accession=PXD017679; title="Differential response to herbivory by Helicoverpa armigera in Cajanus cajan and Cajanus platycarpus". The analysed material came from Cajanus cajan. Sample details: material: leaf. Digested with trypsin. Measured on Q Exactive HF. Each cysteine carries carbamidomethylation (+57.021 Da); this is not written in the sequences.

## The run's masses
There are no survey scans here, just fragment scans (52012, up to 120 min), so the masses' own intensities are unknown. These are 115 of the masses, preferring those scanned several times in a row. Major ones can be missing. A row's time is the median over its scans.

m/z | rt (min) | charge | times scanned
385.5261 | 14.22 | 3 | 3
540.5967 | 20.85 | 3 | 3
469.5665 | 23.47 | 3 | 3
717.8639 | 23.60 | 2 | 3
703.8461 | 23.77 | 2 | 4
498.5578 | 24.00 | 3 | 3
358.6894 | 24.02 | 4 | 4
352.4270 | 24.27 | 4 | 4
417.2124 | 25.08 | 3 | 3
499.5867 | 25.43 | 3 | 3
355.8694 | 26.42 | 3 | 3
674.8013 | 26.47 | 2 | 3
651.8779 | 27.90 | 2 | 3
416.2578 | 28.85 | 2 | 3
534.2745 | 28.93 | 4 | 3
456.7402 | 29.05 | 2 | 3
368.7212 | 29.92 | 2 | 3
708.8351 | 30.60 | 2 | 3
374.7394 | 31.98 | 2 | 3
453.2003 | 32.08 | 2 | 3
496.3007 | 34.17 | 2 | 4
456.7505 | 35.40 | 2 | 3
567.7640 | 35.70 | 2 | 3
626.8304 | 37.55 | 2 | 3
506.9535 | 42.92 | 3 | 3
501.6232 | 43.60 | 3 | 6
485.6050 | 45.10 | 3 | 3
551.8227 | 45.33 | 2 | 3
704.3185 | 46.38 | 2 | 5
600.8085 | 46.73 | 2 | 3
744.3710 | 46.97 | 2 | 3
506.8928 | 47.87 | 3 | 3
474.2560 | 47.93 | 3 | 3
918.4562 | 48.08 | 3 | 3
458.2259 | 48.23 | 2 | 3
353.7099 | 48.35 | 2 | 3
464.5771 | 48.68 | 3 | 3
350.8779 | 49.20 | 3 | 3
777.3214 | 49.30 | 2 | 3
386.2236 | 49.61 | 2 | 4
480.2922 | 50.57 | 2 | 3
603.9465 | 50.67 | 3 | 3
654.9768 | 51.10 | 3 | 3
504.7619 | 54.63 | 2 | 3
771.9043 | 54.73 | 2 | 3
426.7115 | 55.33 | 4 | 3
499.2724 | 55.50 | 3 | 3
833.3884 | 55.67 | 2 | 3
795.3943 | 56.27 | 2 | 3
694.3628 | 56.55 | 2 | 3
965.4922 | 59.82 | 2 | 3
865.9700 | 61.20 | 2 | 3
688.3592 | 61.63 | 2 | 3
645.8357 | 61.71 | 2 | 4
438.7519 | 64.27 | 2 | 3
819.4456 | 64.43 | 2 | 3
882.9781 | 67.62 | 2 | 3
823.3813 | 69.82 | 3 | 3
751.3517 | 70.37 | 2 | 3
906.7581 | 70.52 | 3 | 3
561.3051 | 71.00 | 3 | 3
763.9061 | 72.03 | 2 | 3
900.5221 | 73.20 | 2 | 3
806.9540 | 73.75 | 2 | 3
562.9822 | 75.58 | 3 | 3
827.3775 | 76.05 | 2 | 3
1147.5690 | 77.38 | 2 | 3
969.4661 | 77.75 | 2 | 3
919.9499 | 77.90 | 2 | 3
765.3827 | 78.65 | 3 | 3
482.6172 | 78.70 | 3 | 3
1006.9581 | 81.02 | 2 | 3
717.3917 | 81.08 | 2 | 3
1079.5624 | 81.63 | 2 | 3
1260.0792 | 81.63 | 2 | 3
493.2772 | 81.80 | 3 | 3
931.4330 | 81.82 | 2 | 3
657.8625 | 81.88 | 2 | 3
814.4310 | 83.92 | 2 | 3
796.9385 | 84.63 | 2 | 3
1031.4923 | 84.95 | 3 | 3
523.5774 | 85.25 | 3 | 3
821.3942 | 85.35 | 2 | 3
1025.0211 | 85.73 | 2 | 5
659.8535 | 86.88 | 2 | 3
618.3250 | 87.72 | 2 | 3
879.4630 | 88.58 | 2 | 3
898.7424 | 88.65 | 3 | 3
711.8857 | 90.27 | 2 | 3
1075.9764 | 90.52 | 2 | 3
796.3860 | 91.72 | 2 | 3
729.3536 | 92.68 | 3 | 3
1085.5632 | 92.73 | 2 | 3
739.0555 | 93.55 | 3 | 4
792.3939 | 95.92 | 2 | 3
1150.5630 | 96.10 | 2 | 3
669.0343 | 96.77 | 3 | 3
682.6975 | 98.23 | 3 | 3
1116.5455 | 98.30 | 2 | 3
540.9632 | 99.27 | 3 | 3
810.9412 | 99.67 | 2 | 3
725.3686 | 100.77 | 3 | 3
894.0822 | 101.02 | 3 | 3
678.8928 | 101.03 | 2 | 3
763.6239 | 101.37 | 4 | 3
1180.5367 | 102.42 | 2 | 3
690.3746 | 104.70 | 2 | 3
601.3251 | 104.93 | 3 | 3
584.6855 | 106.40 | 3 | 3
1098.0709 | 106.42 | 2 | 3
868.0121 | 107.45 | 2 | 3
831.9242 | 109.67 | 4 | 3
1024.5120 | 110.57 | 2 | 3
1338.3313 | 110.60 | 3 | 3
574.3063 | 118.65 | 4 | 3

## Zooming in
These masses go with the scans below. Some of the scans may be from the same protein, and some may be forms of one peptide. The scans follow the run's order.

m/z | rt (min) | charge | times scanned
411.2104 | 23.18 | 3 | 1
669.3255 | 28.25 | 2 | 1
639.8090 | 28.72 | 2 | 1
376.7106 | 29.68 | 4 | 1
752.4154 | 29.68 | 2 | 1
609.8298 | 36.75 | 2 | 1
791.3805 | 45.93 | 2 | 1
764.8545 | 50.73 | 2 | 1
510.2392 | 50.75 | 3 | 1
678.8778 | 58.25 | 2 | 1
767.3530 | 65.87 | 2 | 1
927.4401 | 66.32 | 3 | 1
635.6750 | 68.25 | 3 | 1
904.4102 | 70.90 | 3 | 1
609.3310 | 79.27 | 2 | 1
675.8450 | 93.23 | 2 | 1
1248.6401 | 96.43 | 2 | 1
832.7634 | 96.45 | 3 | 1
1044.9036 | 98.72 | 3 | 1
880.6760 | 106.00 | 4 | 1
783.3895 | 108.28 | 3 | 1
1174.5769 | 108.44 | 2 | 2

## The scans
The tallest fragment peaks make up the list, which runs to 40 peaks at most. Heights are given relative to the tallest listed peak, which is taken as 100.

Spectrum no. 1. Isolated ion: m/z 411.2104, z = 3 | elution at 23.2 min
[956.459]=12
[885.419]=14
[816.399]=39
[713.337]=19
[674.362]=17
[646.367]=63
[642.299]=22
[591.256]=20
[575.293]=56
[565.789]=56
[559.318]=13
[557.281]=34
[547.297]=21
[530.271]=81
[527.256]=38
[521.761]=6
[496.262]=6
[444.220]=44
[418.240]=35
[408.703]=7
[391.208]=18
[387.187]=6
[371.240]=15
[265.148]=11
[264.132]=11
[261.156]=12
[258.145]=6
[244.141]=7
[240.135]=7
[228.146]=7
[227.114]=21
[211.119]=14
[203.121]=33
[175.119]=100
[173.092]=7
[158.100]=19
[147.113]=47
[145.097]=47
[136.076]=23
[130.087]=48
Putative peptide: TASRPWDKDR, 99%
Assigned peaks: 175.119 is y1 | 530.271 is y8 2+ | 565.789 is y9 2+ | 145.097 is a2 | 816.399 is y6 | 418.240 is y3 | 408.703 is y6 2+ | 173.092 is b2 | 521.761 is y8-NH3 2+

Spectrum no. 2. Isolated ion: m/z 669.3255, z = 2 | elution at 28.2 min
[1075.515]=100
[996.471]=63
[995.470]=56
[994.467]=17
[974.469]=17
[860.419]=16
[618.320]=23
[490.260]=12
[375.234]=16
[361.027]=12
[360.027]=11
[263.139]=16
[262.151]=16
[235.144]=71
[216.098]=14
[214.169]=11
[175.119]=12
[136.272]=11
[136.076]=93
Putative peptide: YVTNNQQDISR, 99%
Assigned peaks: 1075.515 is y9 | 136.076 is imm. Y | 235.144 is a2 | 618.320 is y5 | 974.469 is y8 | 375.234 is y3 | 263.139 is b2 | 262.151 is y2 | 860.419 is y7 | 216.098 is TN internal | 490.260 is y4 | 175.119 is y1

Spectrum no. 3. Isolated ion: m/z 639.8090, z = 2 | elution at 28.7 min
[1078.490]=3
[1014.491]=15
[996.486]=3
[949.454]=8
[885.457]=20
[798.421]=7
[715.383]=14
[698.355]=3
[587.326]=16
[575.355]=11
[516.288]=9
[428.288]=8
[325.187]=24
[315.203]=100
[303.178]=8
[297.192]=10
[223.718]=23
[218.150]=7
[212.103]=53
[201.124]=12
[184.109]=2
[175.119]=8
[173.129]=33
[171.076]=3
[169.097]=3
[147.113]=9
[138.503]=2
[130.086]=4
Putative peptide: SLESM(+15.99)QANVQR, 99%
Assigned peaks: 173.129 is a2 | 885.457 is y8-CH4SO | 587.326 is y5 | 1014.491 is y9-CH4SO | 715.383 is y6 | 201.124 is b2 | 516.288 is y4 | 175.119 is y1 | 303.178 is y2 | 949.454 is y8 | 798.421 is y7-CH4SO | 1078.490 is y9 | 698.355 is y6-NH3

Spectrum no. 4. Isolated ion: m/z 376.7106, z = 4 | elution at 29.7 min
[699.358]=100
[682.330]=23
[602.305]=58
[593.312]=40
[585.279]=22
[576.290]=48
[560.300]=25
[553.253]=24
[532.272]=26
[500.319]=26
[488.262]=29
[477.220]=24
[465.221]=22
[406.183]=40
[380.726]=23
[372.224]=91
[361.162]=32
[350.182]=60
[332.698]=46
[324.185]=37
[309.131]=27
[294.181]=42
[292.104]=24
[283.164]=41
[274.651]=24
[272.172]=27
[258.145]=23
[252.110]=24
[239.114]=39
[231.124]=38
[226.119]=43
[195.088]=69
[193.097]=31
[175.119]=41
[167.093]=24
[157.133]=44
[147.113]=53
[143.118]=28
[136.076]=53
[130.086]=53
Putative peptide: VKHNNVIPNGHFK, 99%
Assigned peaks: 699.358 is y6 | 350.182 is y6 2+ | 602.305 is y5 | 130.086 is y1-NH3 | 147.113 is y1 | 576.290 is b5-NH3 | 294.181 is y2 | 593.312 is b5 | 406.183 is PNGH internal | 488.262 is y4 | 309.131 is NGH internal | 553.253 is PNGHF internal | 682.330 is y6-NH3 | 585.279 is y5-NH3 | 465.221 is HNNV internal

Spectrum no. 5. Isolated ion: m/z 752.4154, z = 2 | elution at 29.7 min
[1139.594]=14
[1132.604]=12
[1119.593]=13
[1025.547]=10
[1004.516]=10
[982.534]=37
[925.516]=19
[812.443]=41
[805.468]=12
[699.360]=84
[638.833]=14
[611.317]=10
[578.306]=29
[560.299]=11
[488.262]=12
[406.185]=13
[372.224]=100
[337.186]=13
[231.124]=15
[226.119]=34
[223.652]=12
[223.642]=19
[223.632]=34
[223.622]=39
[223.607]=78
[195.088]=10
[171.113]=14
Putative peptide: VKHNNVIPNGHFK, 99%
Assigned peaks: 699.360 is y6 | 812.443 is y7 | 1139.594 is y10 | 638.833 is y11 2+ | 406.185 is PNGH internal | 805.468 is b7 | 488.262 is y4 | 1025.547 is y9

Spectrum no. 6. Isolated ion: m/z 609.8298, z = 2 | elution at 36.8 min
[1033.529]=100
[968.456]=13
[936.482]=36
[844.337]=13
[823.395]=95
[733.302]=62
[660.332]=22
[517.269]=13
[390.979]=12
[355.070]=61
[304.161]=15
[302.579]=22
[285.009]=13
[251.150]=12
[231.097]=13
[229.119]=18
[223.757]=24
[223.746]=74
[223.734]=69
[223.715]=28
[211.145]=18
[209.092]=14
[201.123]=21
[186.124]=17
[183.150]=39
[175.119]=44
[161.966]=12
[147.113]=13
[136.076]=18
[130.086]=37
Putative peptide: GKPLYLNEER, 95%
Assigned peaks: 1033.529 is y8 | 823.395 is y6 | 175.119 is y1 | 936.482 is y7 | 660.332 is y5 | 136.076 is imm. Y | 186.124 is b2 | 304.161 is y2 | 517.269 is y8 2+

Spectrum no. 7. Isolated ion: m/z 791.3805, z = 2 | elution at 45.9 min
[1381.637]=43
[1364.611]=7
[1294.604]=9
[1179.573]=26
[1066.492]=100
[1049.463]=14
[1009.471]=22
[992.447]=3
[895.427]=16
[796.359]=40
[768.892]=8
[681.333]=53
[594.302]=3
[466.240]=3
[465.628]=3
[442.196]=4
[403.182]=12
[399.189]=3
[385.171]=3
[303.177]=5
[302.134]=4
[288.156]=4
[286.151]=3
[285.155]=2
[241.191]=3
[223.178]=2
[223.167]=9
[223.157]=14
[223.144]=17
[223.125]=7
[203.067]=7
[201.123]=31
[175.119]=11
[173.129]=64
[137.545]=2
Putative peptide: TVSDIGNVDSQYQR, 99%
Assigned peaks: 1066.492 is y9 | 173.129 is a2 | 681.333 is y5 | 1381.637 is y12 | 796.359 is y6 | 201.123 is b2 | 1179.573 is y10 | 1009.471 is y8 | 895.427 is y7 | 1049.463 is y9-NH3 | 403.182 is b4 | 175.119 is y1 | 1294.604 is y11 | 1364.611 is y12-NH3 | 203.067 is SD internal | 303.177 is y2 | 288.156 is b3 | 302.134 is VSD internal | 594.302 is y4 | 385.171 is b4-H2O | 466.240 is y3 | 286.151 is y2-NH3 | 992.447 is y8-NH3 | 285.155 is IGN internal

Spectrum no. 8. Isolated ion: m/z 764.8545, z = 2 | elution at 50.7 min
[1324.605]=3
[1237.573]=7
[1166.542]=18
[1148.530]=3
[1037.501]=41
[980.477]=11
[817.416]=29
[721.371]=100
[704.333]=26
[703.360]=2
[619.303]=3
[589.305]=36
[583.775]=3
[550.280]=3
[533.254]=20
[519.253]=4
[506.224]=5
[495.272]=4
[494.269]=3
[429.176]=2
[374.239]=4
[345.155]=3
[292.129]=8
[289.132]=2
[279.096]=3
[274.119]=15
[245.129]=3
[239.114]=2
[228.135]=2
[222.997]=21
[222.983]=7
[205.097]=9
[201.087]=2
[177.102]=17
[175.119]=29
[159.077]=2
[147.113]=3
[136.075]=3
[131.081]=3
Putative peptide: GFSAEGYIDGKNDR, 99%
Assigned peaks: 1037.501 is y9 | 589.305 is y5 | 175.119 is y1 | 817.416 is y7 | 704.333 is y6 | 1166.542 is y10 | 177.102 is a2 | 274.119 is b3-H2O | 980.477 is y8 | 205.097 is b2 | 292.129 is b3 | 1237.573 is y11 | 519.253 is y9 2+ | 136.075 is imm. Y | 131.081 is SA-CO internal | 1148.530 is y10-H2O | 1324.605 is y12 | 345.155 is b4-H2O | 583.775 is y10 2+ | 159.077 is SA internal | 201.087 is AE internal

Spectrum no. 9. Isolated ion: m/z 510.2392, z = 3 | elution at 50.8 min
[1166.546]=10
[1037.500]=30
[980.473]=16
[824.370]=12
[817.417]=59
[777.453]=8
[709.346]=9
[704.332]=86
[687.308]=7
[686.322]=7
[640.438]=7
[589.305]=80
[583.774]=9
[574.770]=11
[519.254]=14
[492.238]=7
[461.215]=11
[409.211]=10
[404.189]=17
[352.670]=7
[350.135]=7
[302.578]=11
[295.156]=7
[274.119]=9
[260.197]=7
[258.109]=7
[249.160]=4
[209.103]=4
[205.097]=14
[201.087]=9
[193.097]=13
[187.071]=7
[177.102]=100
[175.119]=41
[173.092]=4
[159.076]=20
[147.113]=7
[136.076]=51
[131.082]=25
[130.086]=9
The same neutral mass as scan 8, at another charge and at about the same time. The peaks in common include that scan's y5, y6, y7, y8, y9, y9 2+, y10 and y10 2+.
Putative peptide: GFSAEGYIDGKNDR, 99%
Assigned peaks: 177.102 is a2 | 704.332 is y6 | 589.305 is y5 | 817.417 is y7 | 136.076 is imm. Y | 175.119 is y1 | 1037.500 is y9 | 131.082 is SA-CO internal | 159.076 is SA internal | 404.189 is y3 | 980.473 is y8 | 205.097 is b2 | 519.254 is y9 2+ | 574.770 is y10-H2O 2+ | 409.211 is y7 2+ | 1166.546 is y10 | 583.774 is y10 2+ | 274.119 is b3-H2O | 201.087 is AE internal | 295.156 is y5 2+ | 187.071 is EG internal | 352.670 is y6 2+ | 350.135 is EGY internal | 258.109 is AEG internal | 687.308 is y6-NH3 | 686.322 is y6-H2O | 173.092 is AE-CO internal

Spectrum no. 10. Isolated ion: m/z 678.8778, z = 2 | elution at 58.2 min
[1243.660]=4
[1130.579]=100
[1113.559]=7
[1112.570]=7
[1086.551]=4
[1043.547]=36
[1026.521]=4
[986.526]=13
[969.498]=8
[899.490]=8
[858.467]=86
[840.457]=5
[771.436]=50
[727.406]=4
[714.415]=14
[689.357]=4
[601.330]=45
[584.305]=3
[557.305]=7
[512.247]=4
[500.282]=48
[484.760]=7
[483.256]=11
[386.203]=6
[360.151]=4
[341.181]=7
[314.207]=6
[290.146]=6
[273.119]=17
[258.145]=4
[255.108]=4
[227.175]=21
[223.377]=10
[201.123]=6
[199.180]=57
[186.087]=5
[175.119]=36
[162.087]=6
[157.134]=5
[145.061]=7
Putative peptide: LLSGQSGITPIDR, 99%
Assigned peaks: 1130.579 is y11 | 858.467 is y8 | 199.180 is a2 | 771.436 is y7 | 500.282 is y4 | 601.330 is y5 | 175.119 is y1 | 1043.547 is y10 | 227.175 is b2 | 273.119 is y2-NH3 | 714.415 is y6 | 986.526 is y9 | 483.256 is y4-NH3 | 969.498 is y9-NH3 | 1112.570 is y11-H2O | 1113.559 is y11-NH3 | 145.061 is SG internal | 484.760 is y9-H2O 2+ | 201.123 is LS internal | 314.207 is b3 | 386.203 is y3-NH3 | 290.146 is y2 | 186.087 is GQ internal | 1243.660 is y12 | 258.145 is LSG internal | 360.151 is SGQS internal | 1026.521 is y10-NH3 | 584.305 is y5-NH3

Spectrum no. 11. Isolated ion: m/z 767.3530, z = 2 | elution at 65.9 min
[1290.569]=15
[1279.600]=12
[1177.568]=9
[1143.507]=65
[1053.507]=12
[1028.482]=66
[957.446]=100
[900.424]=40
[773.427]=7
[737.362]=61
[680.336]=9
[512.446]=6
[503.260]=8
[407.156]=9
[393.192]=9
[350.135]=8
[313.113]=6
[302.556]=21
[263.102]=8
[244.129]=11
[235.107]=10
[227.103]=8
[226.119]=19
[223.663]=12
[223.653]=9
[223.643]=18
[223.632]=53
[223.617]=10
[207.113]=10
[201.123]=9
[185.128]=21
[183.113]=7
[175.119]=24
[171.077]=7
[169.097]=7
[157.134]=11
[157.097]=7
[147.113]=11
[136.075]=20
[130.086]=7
Putative peptide: VGSFDAGYGSSIMSR, 99%
Assigned peaks: 957.446 is y9 | 1028.482 is y10 | 1143.507 is y11 | 737.362 is y7 | 900.424 is y8 | 175.119 is y1 | 136.075 is imm. Y | 226.119 is b3-H2O | 1290.569 is y12 | 244.129 is b3 | 207.113 is SF-CO internal | 235.107 is SF internal | 393.192 is y3 | 407.156 is GSFD internal | 201.123 is SI internal | 680.336 is y6 | 263.102 is FD internal | 350.135 is SFD internal | 183.113 is SI-H2O internal | 157.097 is b2

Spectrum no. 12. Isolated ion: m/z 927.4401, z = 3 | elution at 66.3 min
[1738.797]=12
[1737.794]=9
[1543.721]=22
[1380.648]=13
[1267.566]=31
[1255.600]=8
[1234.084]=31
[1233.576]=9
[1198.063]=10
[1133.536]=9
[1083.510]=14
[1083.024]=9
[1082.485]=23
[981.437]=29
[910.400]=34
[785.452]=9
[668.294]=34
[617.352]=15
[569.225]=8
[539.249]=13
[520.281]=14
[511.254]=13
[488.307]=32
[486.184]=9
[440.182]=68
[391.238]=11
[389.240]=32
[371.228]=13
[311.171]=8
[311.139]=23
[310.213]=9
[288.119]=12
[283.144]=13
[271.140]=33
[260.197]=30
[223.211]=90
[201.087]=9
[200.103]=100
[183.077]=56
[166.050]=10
Putative peptide: not identified

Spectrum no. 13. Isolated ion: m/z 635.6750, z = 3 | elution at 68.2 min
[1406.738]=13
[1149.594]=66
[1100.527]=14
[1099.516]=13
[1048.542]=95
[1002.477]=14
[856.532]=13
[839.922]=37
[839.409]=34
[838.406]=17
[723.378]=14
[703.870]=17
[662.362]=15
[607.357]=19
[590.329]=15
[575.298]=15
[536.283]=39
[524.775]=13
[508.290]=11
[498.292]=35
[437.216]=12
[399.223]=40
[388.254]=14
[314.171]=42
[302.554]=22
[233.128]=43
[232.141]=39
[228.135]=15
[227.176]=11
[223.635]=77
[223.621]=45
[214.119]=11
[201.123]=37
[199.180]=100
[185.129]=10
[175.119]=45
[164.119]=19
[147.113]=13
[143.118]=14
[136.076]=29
Against scan 10, this peptide measures about 548.26 Da heavier. The peaks in common include scan 10's b2. Shifted by that mass: that scan's y1 to 723.378 (y6 here), y2 to 838.406 (y7 here), y4 to 1048.542 (y9 here), y5 to 1149.594 (y10 here), y8 to 1406.738 (y13 here).
Putative peptide: LLSGQSGITPIDRFDASK, 90%
Assigned peaks: 199.180 is a2 | 1048.542 is y9 | 1149.594 is y10 | 839.922 is y16 2+ | 838.406 is y7 | 703.870 is y13 2+ | 575.298 is y10 2+ | 723.378 is y6 | 1406.738 is y13 | 524.775 is y9 2+ | 147.113 is y1 | 227.176 is b2

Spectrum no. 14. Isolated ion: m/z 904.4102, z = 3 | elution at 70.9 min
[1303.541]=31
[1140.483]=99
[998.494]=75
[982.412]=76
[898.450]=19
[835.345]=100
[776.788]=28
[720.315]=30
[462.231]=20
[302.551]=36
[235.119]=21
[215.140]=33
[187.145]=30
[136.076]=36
Putative peptide: TLDVPHAYTPPSEYGTFDEEGETR, 90%
Assigned peaks: 835.345 is y7 | 1140.483 is y10 | 982.412 is y8 | 998.494 is b9 | 136.076 is imm. Y | 215.140 is b2 | 1303.541 is y11 | 187.145 is a2 | 720.315 is y6 | 235.119 is PH internal | 462.231 is y4

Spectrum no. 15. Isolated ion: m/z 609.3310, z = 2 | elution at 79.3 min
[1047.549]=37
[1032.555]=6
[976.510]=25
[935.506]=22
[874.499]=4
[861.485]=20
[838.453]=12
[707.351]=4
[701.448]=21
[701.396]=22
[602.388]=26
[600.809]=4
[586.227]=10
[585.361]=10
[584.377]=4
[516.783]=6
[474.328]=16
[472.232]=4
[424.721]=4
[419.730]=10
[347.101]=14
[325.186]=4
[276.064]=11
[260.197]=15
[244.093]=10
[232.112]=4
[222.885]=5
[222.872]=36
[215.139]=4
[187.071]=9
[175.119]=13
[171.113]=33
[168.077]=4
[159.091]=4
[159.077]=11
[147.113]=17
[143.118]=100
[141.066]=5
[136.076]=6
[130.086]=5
Putative peptide: GIADCVQTIIK, 99%
Assigned peaks: 143.118 is a2 | 1047.549 is y9 | 171.113 is b2 | 602.388 is y5 | 976.510 is y8 | 861.485 is y7 | 147.113 is y1 | 474.328 is y4 | 260.197 is y2 | 347.101 is ADC internal | 159.077 is AD-CO internal | 276.064 is DC internal | 585.361 is y5-NH3 | 187.071 is AD internal | 130.086 is y1-NH3 | 584.377 is y5-H2O | 215.139 is TI internal

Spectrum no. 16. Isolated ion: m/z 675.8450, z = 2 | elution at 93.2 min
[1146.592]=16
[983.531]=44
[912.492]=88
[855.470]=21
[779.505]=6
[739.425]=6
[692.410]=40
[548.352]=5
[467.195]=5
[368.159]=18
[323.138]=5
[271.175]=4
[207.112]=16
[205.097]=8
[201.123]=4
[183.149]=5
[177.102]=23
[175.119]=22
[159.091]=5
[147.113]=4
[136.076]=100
Putative peptide: GFYAGYGSFLLR, 99%
Assigned peaks: 136.076 is imm. Y | 912.492 is y8 | 983.531 is y9 | 692.410 is y6 | 177.102 is a2 | 175.119 is y1 | 855.470 is y7 | 368.159 is b3 | 1146.592 is y10 | 205.097 is b2 | 548.352 is y4 | 271.175 is y2-NH3

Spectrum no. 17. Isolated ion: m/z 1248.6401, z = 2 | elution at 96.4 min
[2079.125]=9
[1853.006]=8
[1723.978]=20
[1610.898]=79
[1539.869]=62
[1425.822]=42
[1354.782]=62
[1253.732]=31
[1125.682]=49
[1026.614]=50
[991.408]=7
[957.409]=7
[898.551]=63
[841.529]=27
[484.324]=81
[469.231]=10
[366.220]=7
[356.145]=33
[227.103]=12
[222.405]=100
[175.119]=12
Putative peptide: AGDSSPEELANATQVQGPFLPIVR, 99%
Assigned peaks: 484.324 is y4 | 1610.898 is y15 | 898.551 is y8 | 1539.869 is y14 | 1354.782 is y12 | 1026.614 is y9 | 1125.682 is y10 | 1425.822 is y13 | 356.145 is PEE internal | 1253.732 is y11 | 841.529 is y7 | 1723.978 is y16 | 175.119 is y1 | 227.103 is PE internal | 469.231 is PEEL internal | 2079.125 is y19 | 957.409 is b10

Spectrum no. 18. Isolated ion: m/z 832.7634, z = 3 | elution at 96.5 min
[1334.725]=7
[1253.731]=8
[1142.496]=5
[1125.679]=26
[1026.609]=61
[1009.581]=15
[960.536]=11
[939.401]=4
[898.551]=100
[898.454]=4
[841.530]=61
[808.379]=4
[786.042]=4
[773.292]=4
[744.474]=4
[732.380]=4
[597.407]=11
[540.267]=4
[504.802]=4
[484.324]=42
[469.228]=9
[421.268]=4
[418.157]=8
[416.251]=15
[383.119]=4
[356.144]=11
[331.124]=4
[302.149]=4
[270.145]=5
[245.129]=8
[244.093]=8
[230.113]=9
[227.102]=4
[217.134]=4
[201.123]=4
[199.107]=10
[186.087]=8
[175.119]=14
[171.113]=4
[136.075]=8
The same neutral mass as scan 17, in a different charge state and at about the same time. The peaks in common include that scan's y1, y4, y7, y8, y9, y10 and y11.
Putative peptide: AGDSSPEELANATQVQGPFLPIVR, 99%
Assigned peaks: 898.551 is y8 | 841.530 is y7 | 1026.609 is y9 | 484.324 is y4 | 1125.679 is y10 | 1009.581 is y9-NH3 | 175.119 is y1 | 356.144 is PEE internal | 597.407 is y5 | 199.107 is PE-CO internal | 230.113 is TQ internal | 469.228 is PEEL internal | 245.129 is PF internal | 1253.731 is y11 | 186.087 is AN internal | 244.093 is b3 | 418.157 is b5 | 1142.496 is b12 | 217.134 is PF-CO internal | 744.474 is y6 | 331.124 is b4 | 939.401 is b10-H2O | 302.149 is GPF internal | 421.268 is y7 2+ | 540.267 is PEELA internal | 227.102 is PE internal | 773.292 is b8

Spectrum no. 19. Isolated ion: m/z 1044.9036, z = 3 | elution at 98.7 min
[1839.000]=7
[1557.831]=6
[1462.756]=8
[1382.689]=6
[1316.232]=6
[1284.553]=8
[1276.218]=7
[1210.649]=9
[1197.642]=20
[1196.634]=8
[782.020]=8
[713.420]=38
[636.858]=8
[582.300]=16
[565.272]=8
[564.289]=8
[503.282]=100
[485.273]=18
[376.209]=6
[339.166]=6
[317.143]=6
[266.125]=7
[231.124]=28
Putative peptide: no confident match

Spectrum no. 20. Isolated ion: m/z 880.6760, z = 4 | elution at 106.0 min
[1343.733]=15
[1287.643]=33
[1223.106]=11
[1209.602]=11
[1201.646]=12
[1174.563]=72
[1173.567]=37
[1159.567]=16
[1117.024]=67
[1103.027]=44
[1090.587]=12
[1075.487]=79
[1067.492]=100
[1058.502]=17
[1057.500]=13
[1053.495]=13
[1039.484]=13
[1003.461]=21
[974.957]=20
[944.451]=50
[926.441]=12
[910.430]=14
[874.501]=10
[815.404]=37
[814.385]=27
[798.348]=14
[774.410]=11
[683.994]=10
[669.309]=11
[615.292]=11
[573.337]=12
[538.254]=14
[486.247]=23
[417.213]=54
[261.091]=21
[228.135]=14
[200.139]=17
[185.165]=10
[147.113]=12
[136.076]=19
Putative peptide: TASRPWDKDRDGFVMGEGAGVLVMESLEHAMK, 90%
Assigned peaks: 1067.492 is b20 2+ | 1075.487 is y9 | 1174.563 is y10 | 1117.024 is b21 2+ | 944.451 is y8 | 1173.567 is b22 2+ | 815.404 is y7 | 1287.643 is y11 | 814.385 is b7 | 486.247 is y4 | 1003.461 is b18 2+ | 261.091 is ME internal | 974.957 is b17 2+ | 1058.502 is b20-H2O 2+ | 538.254 is y9 2+ | 910.430 is b16 2+ | 228.135 is AGV internal | 1057.500 is b9 | 1039.484 is b9-H2O | 147.113 is y1 | 926.441 is y8-H2O | 615.292 is y5 | 1223.106 is b23 2+ | 669.309 is b18 3+

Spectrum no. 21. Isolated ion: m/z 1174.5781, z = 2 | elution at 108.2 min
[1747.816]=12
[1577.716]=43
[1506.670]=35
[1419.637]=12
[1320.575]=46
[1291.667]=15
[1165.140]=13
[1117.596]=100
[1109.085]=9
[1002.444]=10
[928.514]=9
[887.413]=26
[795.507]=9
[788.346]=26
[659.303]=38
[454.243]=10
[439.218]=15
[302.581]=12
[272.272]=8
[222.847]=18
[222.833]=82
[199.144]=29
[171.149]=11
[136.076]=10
Putative peptide: no peptide assigned

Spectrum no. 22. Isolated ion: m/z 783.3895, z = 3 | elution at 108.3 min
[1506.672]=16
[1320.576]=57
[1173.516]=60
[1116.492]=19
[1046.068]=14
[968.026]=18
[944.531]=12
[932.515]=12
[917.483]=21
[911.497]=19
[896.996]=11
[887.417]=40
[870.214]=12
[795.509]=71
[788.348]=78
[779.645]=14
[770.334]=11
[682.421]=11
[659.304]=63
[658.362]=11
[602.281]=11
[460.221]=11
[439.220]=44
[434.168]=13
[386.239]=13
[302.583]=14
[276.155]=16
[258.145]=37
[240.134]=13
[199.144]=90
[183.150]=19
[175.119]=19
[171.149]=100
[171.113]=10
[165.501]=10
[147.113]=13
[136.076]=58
Putative peptide: no reliable match

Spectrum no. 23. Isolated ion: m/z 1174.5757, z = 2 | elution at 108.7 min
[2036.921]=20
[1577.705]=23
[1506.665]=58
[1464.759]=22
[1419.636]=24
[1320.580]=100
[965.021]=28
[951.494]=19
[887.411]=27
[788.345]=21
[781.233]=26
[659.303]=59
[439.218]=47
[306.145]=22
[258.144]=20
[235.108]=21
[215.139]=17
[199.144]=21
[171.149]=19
Putative peptide: no confident match

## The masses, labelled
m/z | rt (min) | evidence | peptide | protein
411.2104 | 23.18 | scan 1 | TASRPWDKDR | 3-oxoacyl-[acyl-carrier-protein] synthase I, chloroplastic (A0A151S4B4)
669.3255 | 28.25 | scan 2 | YVTNNQQDISR | E3 ubiquitin-protein ligase (A0A151U4R9)
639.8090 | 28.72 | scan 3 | SLESM(+15.99)QANVQR | 60S ribosomal protein L13 (A0A151TWN9)
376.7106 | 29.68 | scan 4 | VKHNNVIPNGHFK | 60S ribosomal protein L13 (A0A151TWN9)
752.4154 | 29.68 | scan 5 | VKHNNVIPNGHFK | 60S ribosomal protein L13 (A0A151TWN9)
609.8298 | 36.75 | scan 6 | GKPLYLNEER | E3 ubiquitin-protein ligase (A0A151U4R9)
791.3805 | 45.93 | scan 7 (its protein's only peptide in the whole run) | TVSDIGNVDSQYQR | Alpha-L-fucosidase 1 (A0A151SAE4) (rests on one peptide)
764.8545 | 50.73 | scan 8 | GFSAEGYIDGKNDR | 3-oxoacyl-[acyl-carrier-protein] synthase I, chloroplastic (A0A151S4B4)
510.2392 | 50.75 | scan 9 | GFSAEGYIDGKNDR | 3-oxoacyl-[acyl-carrier-protein] synthase I, chloroplastic (A0A151S4B4)
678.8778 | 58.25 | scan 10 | LLSGQSGITPIDR | 3-oxoacyl-[acyl-carrier-protein] synthase I, chloroplastic (A0A151S4B4)
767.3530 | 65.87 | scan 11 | VGSFDAGYGSSIMSR | 1,4-dihydroxy-2-naphthoyl-CoA synthase (A0A151SJF8)
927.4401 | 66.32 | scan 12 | no label | -
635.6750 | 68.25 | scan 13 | LLSGQSGITPIDRFDASK | 3-oxoacyl-[acyl-carrier-protein] synthase I, chloroplastic (A0A151S4B4)
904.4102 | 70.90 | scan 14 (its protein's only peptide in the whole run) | TLDVPHAYTPPSEYGTFDEEGETR | Sn1-specific diacylglycerol lipase alpha (A0A151TEG9) (rests on one peptide)
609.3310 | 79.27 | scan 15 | GIADCVQTIIK | S-adenosylmethionine carrier 1 (A0A151TKI2)
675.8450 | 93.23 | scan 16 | GFYAGYGSFLLR | S-adenosylmethionine carrier 1 (A0A151TKI2)
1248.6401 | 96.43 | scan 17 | AGDSSPEELANATQVQGPFLPIVR | 60S ribosomal protein L13 (A0A151TWN9)
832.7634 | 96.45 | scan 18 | AGDSSPEELANATQVQGPFLPIVR | 60S ribosomal protein L13 (A0A151TWN9)
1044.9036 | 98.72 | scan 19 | no label | -
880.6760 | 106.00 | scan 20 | TASRPWDKDRDGFVMGEGAGVLVMESLEHAMK | 3-oxoacyl-[acyl-carrier-protein] synthase I, chloroplastic (A0A151S4B4)
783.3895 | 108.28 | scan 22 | no label | -
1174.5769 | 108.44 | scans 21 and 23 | no label | -

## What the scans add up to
- Scans 1, 8, 9, 10, 13 and 20: 5 peptides of 3-oxoacyl-[acyl-carrier-protein] synthase I, chloroplastic (KK1_028632, A0A151S4B4). These scans cover residues 76-93, 104-117 and 269-300 of its 495 residues.
- Scans 2 and 6: 2 peptides of E3 ubiquitin-protein ligase (KK1_006952, A0A151U4R9). These scans cover residues 412-422 and 1957-1966 of its 1997 residues.
- Scans 3, 4, 5, 17 and 18: 3 peptides of 60S ribosomal protein L13 (KK1_010697, A0A151TWN9). These scans cover residues 2-14, 105-115 and 135-158 of its 207 residues.
- Scans 15 and 16: 2 peptides of S-adenosylmethionine carrier 1 (KK1_023908, A0A151TKI2). These scans cover residues 175-186 and 263-273 of its 327 residues.